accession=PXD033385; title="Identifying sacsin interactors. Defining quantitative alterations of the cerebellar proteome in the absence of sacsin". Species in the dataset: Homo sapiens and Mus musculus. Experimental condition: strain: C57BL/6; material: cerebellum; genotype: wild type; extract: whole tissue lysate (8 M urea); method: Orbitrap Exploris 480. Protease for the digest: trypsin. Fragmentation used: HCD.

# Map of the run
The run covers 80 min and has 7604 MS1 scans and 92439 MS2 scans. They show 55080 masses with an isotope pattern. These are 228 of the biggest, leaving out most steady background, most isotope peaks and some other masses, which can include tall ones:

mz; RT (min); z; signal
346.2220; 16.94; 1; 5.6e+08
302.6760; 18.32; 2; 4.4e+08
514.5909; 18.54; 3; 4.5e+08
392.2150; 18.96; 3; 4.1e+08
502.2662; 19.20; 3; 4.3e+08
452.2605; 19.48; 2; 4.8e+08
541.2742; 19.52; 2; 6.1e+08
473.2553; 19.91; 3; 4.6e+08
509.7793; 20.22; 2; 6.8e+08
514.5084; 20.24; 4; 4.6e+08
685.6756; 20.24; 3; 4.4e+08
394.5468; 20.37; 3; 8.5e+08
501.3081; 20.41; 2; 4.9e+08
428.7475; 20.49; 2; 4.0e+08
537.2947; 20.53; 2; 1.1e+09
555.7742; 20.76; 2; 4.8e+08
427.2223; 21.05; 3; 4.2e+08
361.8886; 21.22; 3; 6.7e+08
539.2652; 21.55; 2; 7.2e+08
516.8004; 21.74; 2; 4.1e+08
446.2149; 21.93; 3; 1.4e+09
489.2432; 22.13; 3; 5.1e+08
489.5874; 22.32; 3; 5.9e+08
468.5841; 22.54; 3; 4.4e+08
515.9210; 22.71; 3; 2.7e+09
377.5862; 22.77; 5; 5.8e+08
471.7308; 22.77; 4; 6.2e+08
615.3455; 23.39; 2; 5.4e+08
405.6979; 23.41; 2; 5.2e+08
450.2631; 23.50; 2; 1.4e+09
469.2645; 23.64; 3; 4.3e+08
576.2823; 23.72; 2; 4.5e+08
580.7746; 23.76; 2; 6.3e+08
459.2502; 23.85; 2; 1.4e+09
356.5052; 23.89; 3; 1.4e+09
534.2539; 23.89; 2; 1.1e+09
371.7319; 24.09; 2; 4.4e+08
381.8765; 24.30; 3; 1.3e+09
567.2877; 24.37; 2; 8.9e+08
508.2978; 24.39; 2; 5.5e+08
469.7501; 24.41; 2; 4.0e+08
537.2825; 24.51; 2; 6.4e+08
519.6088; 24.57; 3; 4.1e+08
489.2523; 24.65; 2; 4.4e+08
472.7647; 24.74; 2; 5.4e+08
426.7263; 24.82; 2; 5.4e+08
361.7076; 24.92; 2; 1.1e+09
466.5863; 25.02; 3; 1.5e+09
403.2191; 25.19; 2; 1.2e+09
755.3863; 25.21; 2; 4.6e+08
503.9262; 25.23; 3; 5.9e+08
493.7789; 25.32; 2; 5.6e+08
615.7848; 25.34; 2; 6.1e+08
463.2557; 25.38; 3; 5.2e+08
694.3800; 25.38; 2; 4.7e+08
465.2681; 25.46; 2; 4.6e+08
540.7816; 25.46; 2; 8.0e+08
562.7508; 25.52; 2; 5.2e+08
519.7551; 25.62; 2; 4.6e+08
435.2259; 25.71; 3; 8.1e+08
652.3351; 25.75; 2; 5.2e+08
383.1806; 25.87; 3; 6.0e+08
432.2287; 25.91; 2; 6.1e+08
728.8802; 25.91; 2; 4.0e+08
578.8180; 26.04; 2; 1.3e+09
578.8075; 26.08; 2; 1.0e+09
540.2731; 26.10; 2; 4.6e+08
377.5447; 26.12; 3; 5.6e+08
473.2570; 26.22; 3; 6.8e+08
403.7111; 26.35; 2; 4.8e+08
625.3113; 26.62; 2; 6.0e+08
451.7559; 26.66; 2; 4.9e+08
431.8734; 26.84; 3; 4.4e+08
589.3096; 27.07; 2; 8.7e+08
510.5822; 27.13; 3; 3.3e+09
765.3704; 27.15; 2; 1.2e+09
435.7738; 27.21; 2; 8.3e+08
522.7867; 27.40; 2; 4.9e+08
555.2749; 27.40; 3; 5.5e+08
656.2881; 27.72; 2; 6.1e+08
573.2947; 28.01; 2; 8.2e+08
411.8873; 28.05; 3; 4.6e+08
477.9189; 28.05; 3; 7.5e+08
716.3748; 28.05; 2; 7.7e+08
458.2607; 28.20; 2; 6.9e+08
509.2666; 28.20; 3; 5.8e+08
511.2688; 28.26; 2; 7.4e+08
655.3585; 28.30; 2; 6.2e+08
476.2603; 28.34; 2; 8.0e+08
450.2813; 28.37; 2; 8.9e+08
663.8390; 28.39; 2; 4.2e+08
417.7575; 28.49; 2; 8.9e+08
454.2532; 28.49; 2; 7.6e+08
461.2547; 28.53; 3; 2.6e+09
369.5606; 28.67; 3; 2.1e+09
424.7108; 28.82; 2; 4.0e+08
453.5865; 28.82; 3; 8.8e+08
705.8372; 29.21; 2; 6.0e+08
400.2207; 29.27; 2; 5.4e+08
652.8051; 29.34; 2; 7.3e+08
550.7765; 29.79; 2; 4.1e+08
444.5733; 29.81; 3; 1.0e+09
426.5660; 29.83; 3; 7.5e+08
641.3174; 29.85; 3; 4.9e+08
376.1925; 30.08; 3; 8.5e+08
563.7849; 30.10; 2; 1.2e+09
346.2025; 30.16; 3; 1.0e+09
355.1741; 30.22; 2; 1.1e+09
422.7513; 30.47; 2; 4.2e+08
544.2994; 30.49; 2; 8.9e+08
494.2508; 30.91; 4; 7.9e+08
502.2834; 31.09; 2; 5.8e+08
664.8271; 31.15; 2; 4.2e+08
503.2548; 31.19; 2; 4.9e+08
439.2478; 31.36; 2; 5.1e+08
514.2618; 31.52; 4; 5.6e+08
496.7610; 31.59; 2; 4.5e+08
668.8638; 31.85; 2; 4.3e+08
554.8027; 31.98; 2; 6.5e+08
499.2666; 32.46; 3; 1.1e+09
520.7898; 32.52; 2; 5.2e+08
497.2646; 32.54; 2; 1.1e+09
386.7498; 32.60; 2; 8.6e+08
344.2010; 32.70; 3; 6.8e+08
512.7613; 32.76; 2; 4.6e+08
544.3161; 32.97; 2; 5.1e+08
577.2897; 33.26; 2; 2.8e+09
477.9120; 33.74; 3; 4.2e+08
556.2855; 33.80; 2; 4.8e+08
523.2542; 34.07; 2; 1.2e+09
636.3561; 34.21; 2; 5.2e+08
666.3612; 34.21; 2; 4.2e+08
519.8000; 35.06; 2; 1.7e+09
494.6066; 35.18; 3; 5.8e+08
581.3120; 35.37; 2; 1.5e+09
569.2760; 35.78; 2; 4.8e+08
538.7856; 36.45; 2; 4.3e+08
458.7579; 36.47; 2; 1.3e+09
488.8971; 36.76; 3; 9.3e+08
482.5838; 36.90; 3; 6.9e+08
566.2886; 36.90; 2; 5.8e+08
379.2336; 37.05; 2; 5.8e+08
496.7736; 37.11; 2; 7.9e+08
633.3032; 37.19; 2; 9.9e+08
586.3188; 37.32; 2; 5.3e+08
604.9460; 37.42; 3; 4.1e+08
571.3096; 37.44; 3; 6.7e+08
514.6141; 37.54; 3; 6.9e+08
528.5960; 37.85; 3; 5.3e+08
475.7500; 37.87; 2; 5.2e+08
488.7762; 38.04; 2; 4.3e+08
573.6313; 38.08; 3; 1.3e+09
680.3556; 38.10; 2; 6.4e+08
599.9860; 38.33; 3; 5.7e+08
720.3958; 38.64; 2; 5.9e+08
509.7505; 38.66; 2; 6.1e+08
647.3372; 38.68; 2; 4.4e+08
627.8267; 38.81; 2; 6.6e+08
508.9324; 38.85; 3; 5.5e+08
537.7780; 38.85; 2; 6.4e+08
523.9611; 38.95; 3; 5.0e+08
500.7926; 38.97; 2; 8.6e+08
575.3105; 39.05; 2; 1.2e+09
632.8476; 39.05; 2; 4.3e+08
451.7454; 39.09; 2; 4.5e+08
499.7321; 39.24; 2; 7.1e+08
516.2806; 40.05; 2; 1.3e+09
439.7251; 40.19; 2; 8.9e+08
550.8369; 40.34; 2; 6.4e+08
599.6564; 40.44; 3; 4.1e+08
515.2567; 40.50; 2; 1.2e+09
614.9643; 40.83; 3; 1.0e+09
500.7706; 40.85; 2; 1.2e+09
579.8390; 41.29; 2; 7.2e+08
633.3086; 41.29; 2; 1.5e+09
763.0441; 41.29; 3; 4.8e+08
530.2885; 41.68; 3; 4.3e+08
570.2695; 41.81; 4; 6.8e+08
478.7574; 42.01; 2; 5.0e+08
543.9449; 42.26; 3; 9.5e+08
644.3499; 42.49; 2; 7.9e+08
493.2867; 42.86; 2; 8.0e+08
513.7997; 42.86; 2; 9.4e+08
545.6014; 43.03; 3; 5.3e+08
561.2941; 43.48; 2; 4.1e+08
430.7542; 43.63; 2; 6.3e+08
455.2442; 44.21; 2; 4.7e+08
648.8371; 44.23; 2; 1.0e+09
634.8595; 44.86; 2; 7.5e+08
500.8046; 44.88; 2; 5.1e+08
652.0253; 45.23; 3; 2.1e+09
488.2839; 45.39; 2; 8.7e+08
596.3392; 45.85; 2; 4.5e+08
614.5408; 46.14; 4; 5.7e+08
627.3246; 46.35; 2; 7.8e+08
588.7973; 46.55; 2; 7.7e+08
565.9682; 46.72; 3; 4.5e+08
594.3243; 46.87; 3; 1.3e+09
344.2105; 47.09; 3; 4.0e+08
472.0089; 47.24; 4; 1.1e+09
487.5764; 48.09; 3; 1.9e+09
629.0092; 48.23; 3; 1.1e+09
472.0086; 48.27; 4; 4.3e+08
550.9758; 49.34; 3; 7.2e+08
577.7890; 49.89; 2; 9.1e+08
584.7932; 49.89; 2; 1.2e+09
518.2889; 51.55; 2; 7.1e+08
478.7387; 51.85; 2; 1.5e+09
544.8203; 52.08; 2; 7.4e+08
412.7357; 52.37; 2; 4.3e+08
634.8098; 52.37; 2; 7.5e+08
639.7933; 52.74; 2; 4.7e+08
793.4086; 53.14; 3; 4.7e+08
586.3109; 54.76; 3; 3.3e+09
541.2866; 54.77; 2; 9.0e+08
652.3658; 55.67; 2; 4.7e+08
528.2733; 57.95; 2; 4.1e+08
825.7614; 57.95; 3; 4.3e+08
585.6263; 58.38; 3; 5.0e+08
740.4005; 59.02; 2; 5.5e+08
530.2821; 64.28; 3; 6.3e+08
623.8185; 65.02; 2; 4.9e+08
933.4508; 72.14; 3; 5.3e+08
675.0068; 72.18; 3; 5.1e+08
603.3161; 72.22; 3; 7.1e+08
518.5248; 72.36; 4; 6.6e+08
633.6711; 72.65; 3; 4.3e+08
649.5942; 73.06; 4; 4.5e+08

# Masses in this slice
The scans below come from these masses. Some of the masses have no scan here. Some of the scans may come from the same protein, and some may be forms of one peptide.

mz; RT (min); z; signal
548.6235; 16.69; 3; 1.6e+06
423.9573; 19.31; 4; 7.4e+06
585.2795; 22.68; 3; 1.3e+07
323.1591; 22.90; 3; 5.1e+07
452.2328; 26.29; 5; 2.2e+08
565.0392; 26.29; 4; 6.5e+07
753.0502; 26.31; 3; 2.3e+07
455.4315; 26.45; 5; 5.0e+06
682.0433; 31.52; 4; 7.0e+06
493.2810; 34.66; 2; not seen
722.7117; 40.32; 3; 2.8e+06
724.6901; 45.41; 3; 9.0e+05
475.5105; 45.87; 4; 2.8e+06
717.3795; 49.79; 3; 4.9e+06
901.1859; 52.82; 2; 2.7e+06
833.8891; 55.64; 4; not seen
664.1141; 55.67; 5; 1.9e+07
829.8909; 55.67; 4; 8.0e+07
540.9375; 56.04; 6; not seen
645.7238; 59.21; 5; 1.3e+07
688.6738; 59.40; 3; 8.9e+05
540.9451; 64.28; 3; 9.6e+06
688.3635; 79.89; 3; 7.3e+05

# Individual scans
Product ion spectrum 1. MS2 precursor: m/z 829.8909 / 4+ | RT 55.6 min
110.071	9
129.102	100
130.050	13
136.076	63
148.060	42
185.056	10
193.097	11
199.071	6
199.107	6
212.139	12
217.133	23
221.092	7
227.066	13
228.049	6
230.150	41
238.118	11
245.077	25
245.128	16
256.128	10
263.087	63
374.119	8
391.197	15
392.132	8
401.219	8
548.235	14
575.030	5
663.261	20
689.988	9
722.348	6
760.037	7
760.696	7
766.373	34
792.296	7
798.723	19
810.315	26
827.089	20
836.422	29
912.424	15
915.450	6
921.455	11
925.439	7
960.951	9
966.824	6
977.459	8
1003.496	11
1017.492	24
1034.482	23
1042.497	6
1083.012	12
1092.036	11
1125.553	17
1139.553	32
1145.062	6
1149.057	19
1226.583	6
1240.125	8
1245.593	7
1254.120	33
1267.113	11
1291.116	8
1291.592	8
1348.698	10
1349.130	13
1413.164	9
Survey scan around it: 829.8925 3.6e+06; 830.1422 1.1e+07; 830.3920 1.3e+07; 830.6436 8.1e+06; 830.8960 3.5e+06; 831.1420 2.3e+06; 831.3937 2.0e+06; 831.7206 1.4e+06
Explained peaks: 110.071 (immonium H), 130.050 (y1-H2O), 136.076 (immonium Y), 148.060 (y1), 193.097 (int GY-CO), 199.107 (int PT), 212.139 (b2-H2O), 217.133 (int PF-CO), 221.092 (int GY), 230.150 (b2), 238.118 (int PTG-H2O), 245.077 (y2-H2O), 245.128 (int PF), 256.128 (int PTG), 263.087 (y2), 374.119 (y3-H2O), 392.132 (y3), 548.235 (int PTGYE), 663.261 (int PTGYED), 766.373 (b20+++), 792.296 (y7-H2O), 798.723 (b21+++), 810.315 (y7), 836.422 (b22+++), 912.424 (b8-NH3), 921.455 (b25+++), 925.439 (b16++), 1042.497 (b18++), 1092.036 (b19++), 1149.057 (b20++), 1245.593 (b22-NH3++), 1254.120 (b22++)
Top hit: TKPFPWGDGNHTLFHNPHVNPLPTGYEDE - probable, 90%

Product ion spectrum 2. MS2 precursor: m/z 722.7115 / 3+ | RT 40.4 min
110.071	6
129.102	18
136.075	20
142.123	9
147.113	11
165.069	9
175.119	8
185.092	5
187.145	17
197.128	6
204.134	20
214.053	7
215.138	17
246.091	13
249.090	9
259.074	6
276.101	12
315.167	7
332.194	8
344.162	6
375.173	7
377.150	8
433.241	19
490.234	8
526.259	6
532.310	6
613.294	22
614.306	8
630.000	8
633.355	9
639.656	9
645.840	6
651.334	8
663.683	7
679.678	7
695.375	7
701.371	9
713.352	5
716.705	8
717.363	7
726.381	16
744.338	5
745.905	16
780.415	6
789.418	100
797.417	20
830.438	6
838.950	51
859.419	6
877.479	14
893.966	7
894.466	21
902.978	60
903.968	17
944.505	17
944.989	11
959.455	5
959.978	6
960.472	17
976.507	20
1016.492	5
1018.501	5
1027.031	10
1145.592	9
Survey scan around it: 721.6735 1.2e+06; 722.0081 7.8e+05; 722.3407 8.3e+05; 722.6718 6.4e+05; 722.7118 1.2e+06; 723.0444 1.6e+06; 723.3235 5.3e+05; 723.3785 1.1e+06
Explained peaks: 129.102 (y1-H2O), 147.113 (y1), 187.145 (a2), 197.128 (b2-H2O), 204.134 (y2), 215.138 (b2), 249.090 (int TM(ox)), 276.101 (int M(ox)Q), 315.167 (y3-NH3), 332.194 (y3), 344.162 (b3-H2O), 377.150 (int TM(ox)Q), 433.241 (y4), 490.234 (b4), 532.310 (y5), 633.355 (y6), 645.840 (y11++), 651.334 (y17+++), 716.705 (precursor-H2O+++), 745.905 (y13++), 780.415 (y7), 789.418 (y14++), 830.438 (y15-NH3++), 838.950 (y15++), 859.419 (b8-NH3), 877.479 (y8), 893.966 (y16-H2O++), 894.466 (y16-NH3++), 902.978 (y16++), 944.505 (y17-CH4SO++), 976.507 (y17++), 1018.501 (y18-NH3++), 1027.031 (y18++), 1145.592 (y10-NH3)
Top hit: LTM(ox)QVSSLQREPFTVTQGK - secure, 99%
Apparently also in the isolation window: MNISRQEQDTYALSSYTR (3+), giving 175.119 (y1), 246.091 (b2), 526.259 (y4), 613.294 (y5), 726.381 (y6), 797.417 (y7)

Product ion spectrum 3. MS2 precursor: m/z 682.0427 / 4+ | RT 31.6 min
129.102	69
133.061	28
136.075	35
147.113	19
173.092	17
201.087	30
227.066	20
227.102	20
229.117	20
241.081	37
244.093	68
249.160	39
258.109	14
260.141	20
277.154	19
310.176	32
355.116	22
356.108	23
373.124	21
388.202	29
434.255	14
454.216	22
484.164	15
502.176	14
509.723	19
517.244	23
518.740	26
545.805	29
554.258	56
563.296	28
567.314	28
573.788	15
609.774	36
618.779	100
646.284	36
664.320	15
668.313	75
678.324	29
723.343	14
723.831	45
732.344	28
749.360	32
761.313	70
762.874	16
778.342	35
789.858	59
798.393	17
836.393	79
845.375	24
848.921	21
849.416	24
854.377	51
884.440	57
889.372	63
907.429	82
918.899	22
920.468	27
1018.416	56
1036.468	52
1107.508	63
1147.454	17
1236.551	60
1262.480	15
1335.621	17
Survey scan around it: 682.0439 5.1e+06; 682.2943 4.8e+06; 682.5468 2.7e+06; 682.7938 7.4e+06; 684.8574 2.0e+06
Explained peaks: 129.102 (y1-H2O), 147.113 (y1), 173.092 (int EA-CO), 201.087 (int EA), 229.117 (int VE), 244.093 (int DQ), 258.109 (int QE), 260.141 (b2), 388.202 (b3), 434.255 (y3), 454.216 (y8++), 502.176 (int QEED), 517.244 (b4), 518.740 (y9++), 554.258 (y10++), 563.296 (y4), 609.774 (y11-H2O++), 618.779 (y11++), 646.284 (b5), 668.313 (y12++), 678.324 (y5), 723.343 (y13-H2O++), 723.831 (y13-NH3++), 732.344 (y13++), 749.360 (y6), 761.313 (b6), 789.858 (y14++), 836.393 (y7), 845.375 (y15-H2O++), 854.377 (y15++), 889.372 (b7), 907.429 (y8), 918.899 (y16++), 1018.416 (b8), 1036.468 (y9), 1107.508 (y10), 1147.454 (b9), 1236.551 (y11), 1262.480 (b10), 1335.621 (y12)
Top hit: KMQEEDQEEDQVEAEASADEMRK - secure, 99%

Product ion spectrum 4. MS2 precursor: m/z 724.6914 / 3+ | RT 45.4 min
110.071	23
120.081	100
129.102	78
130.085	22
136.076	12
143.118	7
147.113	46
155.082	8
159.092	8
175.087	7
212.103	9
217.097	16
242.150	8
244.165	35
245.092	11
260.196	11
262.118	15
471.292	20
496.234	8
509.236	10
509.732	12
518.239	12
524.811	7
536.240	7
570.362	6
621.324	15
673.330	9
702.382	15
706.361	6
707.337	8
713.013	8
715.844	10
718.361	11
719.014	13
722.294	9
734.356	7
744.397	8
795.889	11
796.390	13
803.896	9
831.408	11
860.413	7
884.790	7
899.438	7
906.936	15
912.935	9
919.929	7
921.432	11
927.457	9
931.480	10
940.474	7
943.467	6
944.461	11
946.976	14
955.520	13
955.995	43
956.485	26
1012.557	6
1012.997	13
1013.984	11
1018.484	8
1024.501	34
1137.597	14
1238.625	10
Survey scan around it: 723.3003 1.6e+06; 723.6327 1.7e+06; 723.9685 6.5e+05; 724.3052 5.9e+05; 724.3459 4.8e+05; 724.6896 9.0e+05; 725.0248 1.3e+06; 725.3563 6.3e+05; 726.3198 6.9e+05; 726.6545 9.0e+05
Explained peaks: 110.071 (immonium H), 120.081 (immonium F), 129.102 (y1-H2O), 130.085 (y1-NH3), 147.113 (y1), 159.092 (immonium W), 244.165 (y2), 245.092 (b2-NH3), 262.118 (b2), 509.236 (b10-H2O++), 509.732 (b10-NH3++), 518.239 (b10++), 719.014 (precursor-NH3+++), 860.413 (y7-NH3), 912.935 (b16-NH3++), 921.432 (b16++), 927.457 (y16++), 946.976 (y17-H2O++), 955.995 (y17++), 1012.997 (y18++), 1024.501 (y8), 1137.597 (y9), 1238.625 (y10)
Top hit: FNGGGHINHTIFW(diox)TNLSPK - probable, 85%

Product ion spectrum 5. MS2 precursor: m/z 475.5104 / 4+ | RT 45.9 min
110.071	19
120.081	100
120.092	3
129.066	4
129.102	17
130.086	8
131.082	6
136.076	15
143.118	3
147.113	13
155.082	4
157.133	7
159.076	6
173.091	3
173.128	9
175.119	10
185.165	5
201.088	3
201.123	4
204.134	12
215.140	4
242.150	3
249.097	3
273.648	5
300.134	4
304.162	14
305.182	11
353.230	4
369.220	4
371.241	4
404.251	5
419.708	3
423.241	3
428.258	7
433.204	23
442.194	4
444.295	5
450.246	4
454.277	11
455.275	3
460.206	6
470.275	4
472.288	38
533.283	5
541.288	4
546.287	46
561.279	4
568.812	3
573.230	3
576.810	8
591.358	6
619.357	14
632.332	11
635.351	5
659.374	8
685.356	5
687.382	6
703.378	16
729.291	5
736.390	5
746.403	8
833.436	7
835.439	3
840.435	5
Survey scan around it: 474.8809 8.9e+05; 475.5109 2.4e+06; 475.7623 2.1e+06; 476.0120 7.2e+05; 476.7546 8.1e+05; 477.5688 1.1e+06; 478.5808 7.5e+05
Explained peaks: 110.071 (immonium H), 120.081 (immonium F), 129.102 (y1-H2O), 130.086 (y1-NH3), 131.082 (int TG-CO), 147.113 (y1), 159.076 (int TG), 173.128 (int VT-CO), 201.123 (int VT), 204.134 (y2), 215.140 (int LT), 242.150 (int LQ), 300.134 (int PW(ox)), 305.182 (y3), 353.230 (b3-H2O), 371.241 (b3), 404.251 (y4), 444.295 (a4), 450.246 (int ALQH), 454.277 (b4-H2O), 472.288 (b4), 541.288 (y9++), 576.810 (y10++), 591.358 (a5), 619.357 (b5), 632.332 (y11-NH3++), 703.378 (y6), 840.435 (y7)
Top hit: RLTTFQALQHPW(ox)VTGK - uncertain, 55%; else RLTTFQALQHP(ox)WVTGK - outside chance, 15%

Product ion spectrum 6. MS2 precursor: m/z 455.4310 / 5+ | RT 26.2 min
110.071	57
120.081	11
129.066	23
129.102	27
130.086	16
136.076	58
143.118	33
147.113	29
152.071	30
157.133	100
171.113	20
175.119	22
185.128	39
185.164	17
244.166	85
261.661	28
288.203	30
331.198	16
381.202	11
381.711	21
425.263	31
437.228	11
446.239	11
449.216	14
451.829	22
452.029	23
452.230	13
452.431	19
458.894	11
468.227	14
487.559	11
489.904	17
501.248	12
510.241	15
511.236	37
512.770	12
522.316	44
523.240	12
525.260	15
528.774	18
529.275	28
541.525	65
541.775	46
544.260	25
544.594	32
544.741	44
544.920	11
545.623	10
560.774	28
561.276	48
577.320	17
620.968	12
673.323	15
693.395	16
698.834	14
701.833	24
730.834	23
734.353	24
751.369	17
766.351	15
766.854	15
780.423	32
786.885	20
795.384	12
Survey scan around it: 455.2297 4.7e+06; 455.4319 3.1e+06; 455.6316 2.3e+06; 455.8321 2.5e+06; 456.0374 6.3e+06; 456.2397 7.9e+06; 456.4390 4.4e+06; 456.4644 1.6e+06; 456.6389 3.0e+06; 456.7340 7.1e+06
Explained peaks: none
Top hit: no confident match

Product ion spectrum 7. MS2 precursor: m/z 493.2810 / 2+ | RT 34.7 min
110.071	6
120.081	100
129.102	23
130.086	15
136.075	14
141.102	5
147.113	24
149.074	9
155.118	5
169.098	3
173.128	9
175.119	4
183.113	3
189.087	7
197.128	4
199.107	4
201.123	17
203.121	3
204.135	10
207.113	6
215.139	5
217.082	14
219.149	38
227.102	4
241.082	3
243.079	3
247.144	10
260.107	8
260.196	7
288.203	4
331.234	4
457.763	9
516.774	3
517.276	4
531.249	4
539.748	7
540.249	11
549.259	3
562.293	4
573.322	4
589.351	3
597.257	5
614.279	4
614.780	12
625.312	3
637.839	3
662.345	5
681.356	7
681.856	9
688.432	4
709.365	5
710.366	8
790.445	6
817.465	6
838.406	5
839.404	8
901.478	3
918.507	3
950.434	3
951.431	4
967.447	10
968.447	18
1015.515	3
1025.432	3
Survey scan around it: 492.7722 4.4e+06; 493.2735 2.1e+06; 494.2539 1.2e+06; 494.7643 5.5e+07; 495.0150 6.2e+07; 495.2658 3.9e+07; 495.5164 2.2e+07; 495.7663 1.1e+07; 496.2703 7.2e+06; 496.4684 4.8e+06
Explained peaks: 129.102 (y1-H2O), 130.086 (y1-NH3), 141.102 (a2), 147.113 (y1), 169.098 (b2), 260.196 (y2), 457.763 (y8++), 589.351 (y5), 817.465 (y7)
Top hit: APEVIESLK - probable, 90%

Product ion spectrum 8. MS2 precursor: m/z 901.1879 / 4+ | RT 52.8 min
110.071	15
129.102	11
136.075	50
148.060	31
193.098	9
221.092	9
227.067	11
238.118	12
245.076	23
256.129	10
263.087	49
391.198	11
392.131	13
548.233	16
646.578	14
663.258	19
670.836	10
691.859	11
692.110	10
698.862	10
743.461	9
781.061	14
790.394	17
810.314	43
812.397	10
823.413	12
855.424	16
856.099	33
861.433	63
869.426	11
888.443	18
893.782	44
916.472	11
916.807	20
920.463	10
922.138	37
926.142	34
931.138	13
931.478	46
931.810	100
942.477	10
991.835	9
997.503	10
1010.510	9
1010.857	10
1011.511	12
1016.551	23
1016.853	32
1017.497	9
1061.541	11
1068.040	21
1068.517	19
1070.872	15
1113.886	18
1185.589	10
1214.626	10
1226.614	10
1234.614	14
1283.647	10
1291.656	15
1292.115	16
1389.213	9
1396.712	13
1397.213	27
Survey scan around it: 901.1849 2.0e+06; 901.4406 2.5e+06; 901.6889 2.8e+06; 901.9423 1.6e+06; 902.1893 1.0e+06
Explained peaks: 110.071 (immonium H), 136.075 (immonium Y), 148.060 (y1), 193.098 (int GY-CO), 221.092 (int GY), 238.118 (int PTG-H2O), 245.076 (y2-H2O), 256.129 (int PTG), 263.087 (y2), 392.131 (y3), 548.233 (int PTGYE), 663.258 (int PTGYED), 743.461 (b6), 790.394 (b20+++), 810.314 (y7), 812.397 (b14++), 823.413 (b21+++), 861.433 (b22+++), 893.782 (b23+++), 931.478 (b24+++), 931.810 (b24+++ isotope), 942.477 (b16++), 997.503 (b26+++), 1068.040 (b18++), 1070.872 (b28+++), 1113.886 (b29+++), 1214.626 (b10), 1234.614 (b21++), 1291.656 (b22++), 1396.712 (b24++), 1397.213 (b24++ isotope)
Top hit: IRTKPFPW(ox)GDGNHTLFHNPHVNPLPTGYEDE - outside chance, 30%; else IRTKPFP(ox)WGDGNHTLFHNPHVNPLPTGYEDE - outside chance, 5%

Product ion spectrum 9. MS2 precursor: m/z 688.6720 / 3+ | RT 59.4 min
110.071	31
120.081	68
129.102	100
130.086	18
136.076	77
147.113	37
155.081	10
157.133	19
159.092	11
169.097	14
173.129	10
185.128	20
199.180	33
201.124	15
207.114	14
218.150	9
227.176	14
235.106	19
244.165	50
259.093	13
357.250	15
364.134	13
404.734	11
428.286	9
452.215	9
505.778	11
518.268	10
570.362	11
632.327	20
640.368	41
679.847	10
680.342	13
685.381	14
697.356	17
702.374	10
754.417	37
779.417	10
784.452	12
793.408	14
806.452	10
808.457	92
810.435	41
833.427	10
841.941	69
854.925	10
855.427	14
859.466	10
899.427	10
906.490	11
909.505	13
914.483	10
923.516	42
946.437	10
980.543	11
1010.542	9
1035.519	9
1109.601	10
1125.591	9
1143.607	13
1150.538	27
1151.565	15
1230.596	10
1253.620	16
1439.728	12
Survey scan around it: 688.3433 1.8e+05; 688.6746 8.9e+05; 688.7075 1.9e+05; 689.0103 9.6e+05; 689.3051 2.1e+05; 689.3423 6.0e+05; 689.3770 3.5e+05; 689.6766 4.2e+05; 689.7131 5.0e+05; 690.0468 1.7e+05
Explained peaks: 120.081 (immonium F), 129.102 (y1-H2O), 130.086 (y1-NH3), 147.113 (y1), 207.114 (a2), 235.106 (b2), 244.165 (y2), 357.250 (y3), 364.134 (b3-H2O), 505.778 (y9++), 570.362 (y5), 685.381 (y6), 784.452 (y7), 793.408 (y15++), 833.427 (y16-NH3++), 841.941 (y16++), 1010.542 (y9), 1253.620 (y12)
Top hit: FSM(ox)PGFKGEGPEVDVNLPK - secure, 99%
Apparently also in the isolation window: DLKPENLLYATPAPDAPLK (3+), giving 428.286 (y4), 640.368 (y6), 808.457 (y8), 810.435 (b7), 909.505 (y9), 923.516 (b8), 980.543 (y10), 1143.607 (y11)

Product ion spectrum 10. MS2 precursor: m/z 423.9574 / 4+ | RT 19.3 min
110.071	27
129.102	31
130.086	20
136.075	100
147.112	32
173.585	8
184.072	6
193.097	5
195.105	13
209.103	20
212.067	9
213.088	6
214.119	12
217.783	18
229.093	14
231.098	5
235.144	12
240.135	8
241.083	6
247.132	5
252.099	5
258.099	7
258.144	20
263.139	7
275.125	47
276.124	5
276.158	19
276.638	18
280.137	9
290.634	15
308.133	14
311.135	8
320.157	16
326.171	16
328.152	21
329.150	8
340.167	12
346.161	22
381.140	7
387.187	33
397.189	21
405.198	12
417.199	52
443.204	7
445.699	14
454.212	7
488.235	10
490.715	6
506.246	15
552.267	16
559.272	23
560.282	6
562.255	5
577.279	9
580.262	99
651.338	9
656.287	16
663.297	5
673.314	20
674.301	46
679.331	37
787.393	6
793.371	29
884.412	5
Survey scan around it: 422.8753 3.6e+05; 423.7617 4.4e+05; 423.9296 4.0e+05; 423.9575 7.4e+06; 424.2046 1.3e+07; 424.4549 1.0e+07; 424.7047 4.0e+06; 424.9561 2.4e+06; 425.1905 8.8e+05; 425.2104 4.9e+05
Explained peaks: none
Top hit: unidentified

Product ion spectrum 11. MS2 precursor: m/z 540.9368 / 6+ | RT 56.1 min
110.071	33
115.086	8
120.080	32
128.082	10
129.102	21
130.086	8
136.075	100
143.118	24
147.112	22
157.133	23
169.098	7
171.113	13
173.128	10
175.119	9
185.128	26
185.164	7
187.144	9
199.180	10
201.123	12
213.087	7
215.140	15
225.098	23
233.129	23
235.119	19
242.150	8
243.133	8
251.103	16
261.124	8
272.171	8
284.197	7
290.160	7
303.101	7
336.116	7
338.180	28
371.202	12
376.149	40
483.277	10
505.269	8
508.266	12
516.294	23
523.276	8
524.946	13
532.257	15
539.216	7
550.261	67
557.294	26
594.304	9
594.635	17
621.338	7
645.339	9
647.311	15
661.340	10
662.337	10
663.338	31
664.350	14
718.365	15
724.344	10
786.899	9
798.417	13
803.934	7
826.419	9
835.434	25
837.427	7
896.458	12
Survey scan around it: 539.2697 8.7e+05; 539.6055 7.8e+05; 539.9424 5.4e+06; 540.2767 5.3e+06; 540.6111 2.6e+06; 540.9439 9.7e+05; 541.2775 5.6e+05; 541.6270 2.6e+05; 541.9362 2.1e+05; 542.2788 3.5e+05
Explained peaks: 110.071 (immonium H), 129.102 (y1-H2O), 130.086 (y1-NH3), 136.075 (immonium Y), 147.112 (y1), 157.133 (int AL-CO), 173.128 (int SL-CO), 185.128 (int AL), 201.123 (int SL), 213.087 (int PD), 215.140 (int LE-CO), 225.098 (b2), 233.129 (int PY-CO), 235.119 (int PH), 242.150 (int QI), 243.133 (int LE), 261.124 (int PY), 336.116 (int DYG), 338.180 (b3), 371.202 (y3), 376.149 (int PYD), 505.269 (y8++), 508.266 (y4), 524.946 (y13+++), 532.257 (b5-H2O), 539.216 (int PYDY), 550.261 (b5), 557.294 (y14+++), 621.338 (y5), 645.339 (b6-H2O), 661.340 (int PHINAQ), 663.338 (b6), 718.365 (y12++), 786.899 (y13++), 826.419 (y14-H2O++), 835.434 (y14++), 896.458 (y7)
Top hit: HSLPDLPYDYGALEPHINAQIM(ox)QLHHSK - probable, 90%

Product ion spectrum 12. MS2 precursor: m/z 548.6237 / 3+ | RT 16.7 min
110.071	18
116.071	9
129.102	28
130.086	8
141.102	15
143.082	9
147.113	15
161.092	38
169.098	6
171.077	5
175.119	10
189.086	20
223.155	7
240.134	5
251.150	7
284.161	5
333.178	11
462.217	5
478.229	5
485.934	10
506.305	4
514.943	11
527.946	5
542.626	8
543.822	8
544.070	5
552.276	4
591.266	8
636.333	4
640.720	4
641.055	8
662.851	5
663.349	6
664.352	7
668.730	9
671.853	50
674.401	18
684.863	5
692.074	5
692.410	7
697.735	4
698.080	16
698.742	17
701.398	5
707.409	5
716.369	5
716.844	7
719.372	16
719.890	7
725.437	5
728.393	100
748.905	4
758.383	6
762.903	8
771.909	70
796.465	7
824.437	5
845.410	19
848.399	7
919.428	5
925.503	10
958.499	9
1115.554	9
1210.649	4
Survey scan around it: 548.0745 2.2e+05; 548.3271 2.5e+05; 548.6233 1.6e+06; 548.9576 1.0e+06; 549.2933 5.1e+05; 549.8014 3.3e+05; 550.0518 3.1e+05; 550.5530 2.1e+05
Explained peaks: 129.102 (y1-H2O), 130.086 (y1-NH3), 147.113 (y1), 161.092 (a2), 171.077 (b2-H2O), 189.086 (b2), 284.161 (b3-H2O), 333.178 (y3), 462.217 (y4), 485.934 (y13+++), 514.943 (y14+++), 542.626 (precursor-H2O+++), 591.266 (y5), 636.333 (y11++), 662.851 (y12-H2O++), 663.349 (y12-NH3++), 671.853 (y12++), 684.863 (b13++), 707.409 (b7-H2O), 719.890 (y13-NH3++), 725.437 (b7), 728.393 (y13++), 762.903 (y14-H2O++), 771.909 (y14++), 796.465 (b8), 848.399 (y7), 919.428 (y8), 925.503 (b9), 1115.554 (y10)
Top hit: TSLARPVAEKEEGEK - secure, 99%

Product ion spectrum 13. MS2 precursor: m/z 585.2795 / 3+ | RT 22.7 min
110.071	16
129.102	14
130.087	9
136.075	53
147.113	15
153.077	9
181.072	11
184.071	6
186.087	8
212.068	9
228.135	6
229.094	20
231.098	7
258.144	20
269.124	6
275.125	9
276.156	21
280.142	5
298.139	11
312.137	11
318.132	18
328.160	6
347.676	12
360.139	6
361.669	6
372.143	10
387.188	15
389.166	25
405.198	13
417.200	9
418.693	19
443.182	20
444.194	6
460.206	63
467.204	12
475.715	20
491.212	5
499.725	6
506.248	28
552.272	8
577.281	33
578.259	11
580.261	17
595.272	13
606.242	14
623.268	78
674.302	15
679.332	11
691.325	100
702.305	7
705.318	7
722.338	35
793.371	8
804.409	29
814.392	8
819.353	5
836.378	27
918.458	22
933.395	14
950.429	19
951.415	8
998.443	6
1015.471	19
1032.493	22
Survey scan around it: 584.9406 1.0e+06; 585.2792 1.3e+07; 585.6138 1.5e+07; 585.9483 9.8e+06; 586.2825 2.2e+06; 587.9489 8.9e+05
Explained peaks: 110.071 (immonium H), 129.102 (y1-H2O), 130.087 (y1-NH3), 136.075 (immonium Y), 147.113 (y1), 153.077 (a1), 181.072 (b1), 186.087 (int NA), 228.135 (int NL), 229.094 (int NN), 231.098 (int TE), 258.144 (y2-H2O), 276.156 (y2), 280.142 (y5-H2O++), 312.137 (b5++), 318.132 (b2), 328.160 (int VNN), 360.139 (int TEE), 361.669 (b6++), 387.188 (y3-H2O), 389.166 (b3), 405.198 (y3), 418.693 (b7++), 460.206 (b4), 467.204 (b8-NH3++), 475.715 (b8++), 506.248 (y4), 577.281 (y5), 595.272 (a5), 623.268 (b5), 674.302 (y6-NH3), 691.325 (y6), 722.338 (b6), 804.409 (y7), 819.353 (b7-NH3), 836.378 (b7), 918.458 (y8), 933.395 (b8-NH3), 950.429 (b8), 1015.471 (y9-NH3), 1032.493 (y9)
Top hit: (carb)-HHAAYVNNLNATEEK - probable, 90%

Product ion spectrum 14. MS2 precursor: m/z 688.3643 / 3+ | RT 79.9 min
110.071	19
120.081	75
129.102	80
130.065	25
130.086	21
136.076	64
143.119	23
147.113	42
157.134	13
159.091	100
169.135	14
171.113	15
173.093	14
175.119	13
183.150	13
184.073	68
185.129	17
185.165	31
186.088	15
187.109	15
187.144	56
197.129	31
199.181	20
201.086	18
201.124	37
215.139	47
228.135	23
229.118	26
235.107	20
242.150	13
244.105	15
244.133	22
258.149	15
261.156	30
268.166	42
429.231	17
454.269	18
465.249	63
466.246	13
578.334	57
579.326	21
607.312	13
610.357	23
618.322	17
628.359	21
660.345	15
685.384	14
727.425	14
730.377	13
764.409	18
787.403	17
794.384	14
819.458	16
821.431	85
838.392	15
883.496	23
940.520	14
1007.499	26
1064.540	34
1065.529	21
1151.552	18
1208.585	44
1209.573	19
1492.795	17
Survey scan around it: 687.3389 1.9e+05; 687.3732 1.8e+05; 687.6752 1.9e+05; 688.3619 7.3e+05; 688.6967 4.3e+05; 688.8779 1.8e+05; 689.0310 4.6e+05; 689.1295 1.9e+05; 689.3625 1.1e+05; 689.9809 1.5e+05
Explained peaks: 120.081 (immonium F), 129.102 (y1-H2O), 130.086 (y1-NH3), 143.119 (int AV-CO), 147.113 (y1), 159.091 (immonium W), 171.113 (int AV), 173.093 (int TA), 186.088 (int QG), 187.109 (int VS), 187.144 (a2), 197.129 (b2-H2O), 215.139 (b2), 228.135 (int VQ), 244.133 (y2-NH3), 261.156 (y2), 268.166 (b3-H2O), 454.269 (b5-H2O), 465.249 (y4), 578.334 (y5), 610.357 (b7-H2O), 628.359 (b7), 727.425 (b8), 764.409 (y6), 787.403 (y15-H2O++), 821.431 (y7), 1007.499 (y8), 1064.540 (y9), 1151.552 (y10), 1208.585 (y11)
Top hit: LTAVSVGVQGSGWGWLGFNK - secure, 99%

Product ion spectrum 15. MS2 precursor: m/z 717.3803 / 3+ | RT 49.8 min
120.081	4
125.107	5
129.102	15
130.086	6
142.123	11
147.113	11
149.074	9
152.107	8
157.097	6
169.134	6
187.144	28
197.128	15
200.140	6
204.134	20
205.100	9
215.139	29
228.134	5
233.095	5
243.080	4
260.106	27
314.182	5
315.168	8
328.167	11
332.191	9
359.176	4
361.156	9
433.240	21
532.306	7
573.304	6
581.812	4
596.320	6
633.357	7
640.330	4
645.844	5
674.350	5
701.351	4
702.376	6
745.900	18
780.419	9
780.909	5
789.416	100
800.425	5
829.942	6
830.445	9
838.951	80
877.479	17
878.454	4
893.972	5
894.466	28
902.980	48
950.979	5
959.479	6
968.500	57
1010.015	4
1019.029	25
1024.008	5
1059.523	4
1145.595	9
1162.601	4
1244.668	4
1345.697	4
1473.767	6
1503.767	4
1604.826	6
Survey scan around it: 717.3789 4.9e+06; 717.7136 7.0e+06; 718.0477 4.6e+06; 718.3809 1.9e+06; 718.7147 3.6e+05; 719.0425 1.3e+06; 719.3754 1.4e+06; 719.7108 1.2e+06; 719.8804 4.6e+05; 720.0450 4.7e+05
Relative to scan 2, the neutral mass is about 15.99 Da lighter. The peaks in common include scan 2's y6, y7, y8, y11++, y13++, y14++, y15++ and y16++. Shifted by that mass, divided by the ion's charge: that scan's y17++ to 968.500, y18++ to 1019.029.
Explained peaks: 120.081 (immonium F), 129.102 (y1-H2O), 130.086 (y1-NH3), 147.113 (y1), 187.144 (a2), 197.128 (b2-H2O), 200.140 (int QV-CO), 204.134 (y2), 205.100 (int TM-CO), 215.139 (b2), 228.134 (int QV), 233.095 (int TM), 260.106 (int MQ), 314.182 (y3-H2O), 315.168 (y3-NH3), 328.167 (b3-H2O), 332.191 (y3), 359.176 (int MQV), 361.156 (int TMQ), 433.240 (y4), 532.306 (y5), 573.304 (b5), 581.812 (y10++), 633.357 (y6), 645.844 (y11++), 674.350 (int PFTVTQ), 702.376 (y12++), 745.900 (y13++), 780.419 (y7), 780.909 (y14-NH3++), 789.416 (y14++), 829.942 (y15-H2O++), 830.445 (y15-NH3++), 838.951 (y15++), 877.479 (y8), 893.972 (y16-H2O++), 894.466 (y16-NH3++), 902.980 (y16++), 968.500 (y17++), 1010.015 (y18-H2O++), 1019.029 (y18++), 1145.595 (y10-NH3), 1473.767 (y13-NH3)
Top hit: LTMQVSSLQREPFTVTQGK - secure, 99%

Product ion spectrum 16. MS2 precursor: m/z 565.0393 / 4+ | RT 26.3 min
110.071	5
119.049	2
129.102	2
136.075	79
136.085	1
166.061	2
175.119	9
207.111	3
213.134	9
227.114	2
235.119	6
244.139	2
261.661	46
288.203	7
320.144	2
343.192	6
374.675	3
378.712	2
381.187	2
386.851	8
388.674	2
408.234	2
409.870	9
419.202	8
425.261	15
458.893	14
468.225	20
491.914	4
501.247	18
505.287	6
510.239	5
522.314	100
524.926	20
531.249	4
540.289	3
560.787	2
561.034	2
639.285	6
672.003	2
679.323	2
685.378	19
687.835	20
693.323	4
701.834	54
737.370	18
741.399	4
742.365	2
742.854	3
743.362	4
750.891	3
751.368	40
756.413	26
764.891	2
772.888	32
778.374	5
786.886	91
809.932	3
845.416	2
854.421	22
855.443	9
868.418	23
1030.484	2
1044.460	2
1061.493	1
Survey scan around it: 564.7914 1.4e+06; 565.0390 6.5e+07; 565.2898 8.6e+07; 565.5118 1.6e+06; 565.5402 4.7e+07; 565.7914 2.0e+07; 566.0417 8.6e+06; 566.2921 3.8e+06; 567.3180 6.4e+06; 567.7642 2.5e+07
Explained peaks: 110.071 (immonium H), 136.075 (immonium Y), 175.119 (y1), 213.134 (y3++), 227.114 (b2-NH3), 235.119 (int PH), 244.139 (b2), 261.661 (y4++), 288.203 (y2), 320.144 (b5++), 343.192 (y5++), 378.712 (y6++), 386.851 (b9+++), 388.674 (b6++), 408.234 (y3-NH3), 419.202 (b10+++), 425.261 (y3), 468.225 (b11+++), 501.247 (b12+++), 505.287 (y4-NH3), 510.239 (b4), 522.314 (y4), 524.926 (b13+++), 531.249 (b8++), 540.289 (y13+++), 560.787 (precursor-NH3++++), 561.034 (precursor-NH3++++ isotope), 639.285 (b5), 672.003 (y16+++), 685.378 (y5), 693.323 (b11-NH3++), 701.834 (b11++), 741.399 (y12++), 742.365 (b12-H2O++), 742.854 (b12-NH3++), 743.362 (b12-NH3++ isotope), 751.368 (b12++), 756.413 (y6), 778.374 (b13-NH3++), 786.886 (b13++), 809.932 (y13++), 868.418 (b14++), 1044.460 (b8-NH3), 1061.493 (b8)
Top hit: SRHEEHERPPFVAYPHLR - secure, 99%

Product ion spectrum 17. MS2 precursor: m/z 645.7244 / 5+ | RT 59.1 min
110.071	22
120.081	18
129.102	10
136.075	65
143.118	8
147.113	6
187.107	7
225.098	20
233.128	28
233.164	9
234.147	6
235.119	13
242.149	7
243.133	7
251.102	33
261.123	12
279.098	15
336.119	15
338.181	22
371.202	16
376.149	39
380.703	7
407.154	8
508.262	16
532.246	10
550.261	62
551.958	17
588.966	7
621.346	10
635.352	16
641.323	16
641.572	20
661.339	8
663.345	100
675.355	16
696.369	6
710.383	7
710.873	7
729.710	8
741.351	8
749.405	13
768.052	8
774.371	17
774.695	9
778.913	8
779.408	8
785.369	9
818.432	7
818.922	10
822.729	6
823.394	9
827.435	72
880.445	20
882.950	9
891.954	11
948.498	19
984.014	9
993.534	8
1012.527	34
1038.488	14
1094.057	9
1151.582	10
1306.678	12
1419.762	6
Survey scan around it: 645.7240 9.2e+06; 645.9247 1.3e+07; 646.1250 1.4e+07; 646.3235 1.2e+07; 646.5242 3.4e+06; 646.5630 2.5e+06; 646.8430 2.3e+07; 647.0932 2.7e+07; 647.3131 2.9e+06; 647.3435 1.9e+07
Compared with scan 11, this peptide measures about 15.99 Da lighter. Shared peaks include scan 11's b2, b3, b5, b6, y1, y3, y4 and y5. Shifted by that mass, divided by the ion's charge: scan 11's y12++ to 710.383, y13++ to 778.913, y14++ to 827.435, y14+++ to 551.958.
Explained peaks: 110.071 (immonium H), 129.102 (y1-H2O), 136.075 (immonium Y), 147.113 (y1), 225.098 (b2), 233.128 (int PY-CO), 234.147 (y2), 235.119 (int PH), 242.149 (int QI), 243.133 (int LE), 251.102 (int YD-CO), 261.123 (int PY), 279.098 (int YD), 336.119 (int DYG), 338.181 (b3), 371.202 (y3), 376.149 (int PYD), 380.703 (b7++), 407.154 (int DYGA), 508.262 (y4), 532.246 (b5-H2O), 550.261 (b5), 551.958 (y14+++), 621.346 (y5), 635.352 (a6), 661.339 (int PHINAQ), 663.345 (b6), 675.355 (y18+++), 710.383 (y12++), 729.710 (y19+++), 749.405 (y6), 768.052 (y20+++), 778.913 (y13++), 779.408 (y13++ isotope), 818.432 (y14-H2O++), 818.922 (y14-NH3++), 827.435 (y14++), 880.445 (y7), 882.950 (y15-H2O++), 891.954 (y15++), 948.498 (y16++), 984.014 (y17++), 993.534 (y8), 1012.527 (y18++), 1038.488 (b9), 1094.057 (y19++), 1151.582 (y20++), 1306.678 (y11), 1419.762 (y12)
Top hit: HSLPDLPYDYGALEPHINAQIMQLHHSK - secure, 99%

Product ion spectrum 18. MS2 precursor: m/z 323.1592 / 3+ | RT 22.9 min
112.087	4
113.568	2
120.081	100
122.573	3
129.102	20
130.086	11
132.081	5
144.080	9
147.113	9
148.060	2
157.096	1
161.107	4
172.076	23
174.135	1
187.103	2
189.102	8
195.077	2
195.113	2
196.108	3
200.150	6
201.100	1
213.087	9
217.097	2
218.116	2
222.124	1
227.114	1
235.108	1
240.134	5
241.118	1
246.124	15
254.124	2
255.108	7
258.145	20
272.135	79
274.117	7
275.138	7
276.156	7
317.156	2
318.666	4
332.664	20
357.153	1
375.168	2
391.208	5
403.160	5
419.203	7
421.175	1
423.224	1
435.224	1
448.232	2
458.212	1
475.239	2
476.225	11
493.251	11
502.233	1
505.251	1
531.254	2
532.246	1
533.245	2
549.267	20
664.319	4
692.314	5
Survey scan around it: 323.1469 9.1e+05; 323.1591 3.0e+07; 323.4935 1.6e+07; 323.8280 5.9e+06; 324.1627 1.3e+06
Explained peaks: 112.087 (immonium R-NH3), 120.081 (immonium F), 129.102 (y1-H2O), 130.086 (y1-NH3), 147.113 (y1), 189.102 (int S(-h2o)F-CO), 201.100 (b3-H2O++), 217.097 (int S(-h2o)F), 254.124 (b2-H2O), 255.108 (b2-NH3), 258.145 (y2-H2O), 272.135 (b2), 274.117 (int FGS(-h2o)), 275.138 (y5++), 276.156 (y2), 317.156 (precursor-H2O+++), 391.208 (a3), 403.160 (int GS(-h2o)FE), 419.203 (b3), 423.224 (y3), 448.232 (a4), 458.212 (b4-H2O), 476.225 (b4), 531.254 (y5-H2O), 532.246 (y5-NH3), 549.267 (y5), 664.319 (a6), 692.314 (b6)
Top hit: RDFGS(-h2o)FEK - probable, 85%

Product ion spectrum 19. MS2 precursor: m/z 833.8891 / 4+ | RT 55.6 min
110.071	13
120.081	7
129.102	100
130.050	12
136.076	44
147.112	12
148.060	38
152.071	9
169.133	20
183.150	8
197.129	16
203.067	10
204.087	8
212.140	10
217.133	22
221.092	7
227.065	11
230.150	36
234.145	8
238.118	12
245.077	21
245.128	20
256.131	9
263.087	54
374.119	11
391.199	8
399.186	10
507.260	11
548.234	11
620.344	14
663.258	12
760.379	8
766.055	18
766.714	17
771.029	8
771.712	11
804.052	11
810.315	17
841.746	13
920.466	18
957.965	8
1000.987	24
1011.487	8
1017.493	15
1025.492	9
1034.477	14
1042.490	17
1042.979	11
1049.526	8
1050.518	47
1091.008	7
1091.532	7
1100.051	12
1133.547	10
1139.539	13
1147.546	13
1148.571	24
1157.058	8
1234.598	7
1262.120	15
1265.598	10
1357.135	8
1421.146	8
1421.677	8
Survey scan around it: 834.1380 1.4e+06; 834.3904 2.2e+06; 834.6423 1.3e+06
Explained peaks: none
Top hit: no confident match

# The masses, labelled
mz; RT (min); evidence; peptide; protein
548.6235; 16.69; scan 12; TSLARPVAEKEEGEK; Fam114a2
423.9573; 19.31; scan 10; unknown; -
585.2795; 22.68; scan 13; (carb)-HHAAYVNNLNATEEK; Sod2
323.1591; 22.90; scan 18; RDFGS(-h2o)FEK; Sod2
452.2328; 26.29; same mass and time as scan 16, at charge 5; SRHEEHERPPFVAYPHLR; Cox6a1
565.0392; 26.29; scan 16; SRHEEHERPPFVAYPHLR; Cox6a1
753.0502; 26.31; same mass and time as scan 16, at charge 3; SRHEEHERPPFVAYPHLR; Cox6a1
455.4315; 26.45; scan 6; unknown; -
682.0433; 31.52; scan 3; KMQEEDQEEDQVEAEASADEMRK; Camk4
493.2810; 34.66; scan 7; APEVIESLK; Sin3b
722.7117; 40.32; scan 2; LTM(ox)QVSSLQREPFTVTQGK; Dek
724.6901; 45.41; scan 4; FNGGGHINHTIFW(diox)TNLSPK; Sod2
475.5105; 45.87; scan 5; RLTTFQALQHPW(ox)VTGK (uncertain); Camk4, if the peptide is right
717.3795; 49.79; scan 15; LTMQVSSLQREPFTVTQGK; Dek
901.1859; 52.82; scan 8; IRTKPFPW(ox)GDGNHTLFHNPHVNPLPTGYEDE (only a guess); Cox6a1, if the peptide is right
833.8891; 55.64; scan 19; unknown; -
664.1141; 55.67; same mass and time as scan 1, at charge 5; TKPFPWGDGNHTLFHNPHVNPLPTGYEDE; Cox6a1
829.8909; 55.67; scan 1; TKPFPWGDGNHTLFHNPHVNPLPTGYEDE; Cox6a1
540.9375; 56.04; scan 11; HSLPDLPYDYGALEPHINAQIM(ox)QLHHSK; Sod2
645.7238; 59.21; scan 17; HSLPDLPYDYGALEPHINAQIMQLHHSK; Sod2
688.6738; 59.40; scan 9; FSM(ox)PGFKGEGPEVDVNLPK; Ahnak
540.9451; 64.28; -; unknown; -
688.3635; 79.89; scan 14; LTAVSVGVQGSGWGWLGFNK; Sod2

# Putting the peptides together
- Scans 1 and 16: 2 peptides of Cytochrome c oxidase subunit 6A1, mitochondrial (Cox6a1, P43024). These scans cover residues 63-80 and 83-111 of its 111 residues. Scan 8 may belong here too.
- Scans 4, 11, 13, 14, 17 and 18: 5 peptides of Superoxide dismutase [Mn], mitochondrial (Sod2, P09671). These scans cover residues 26-68, 90-108, 123-130 and 135-154 of its 222 residues.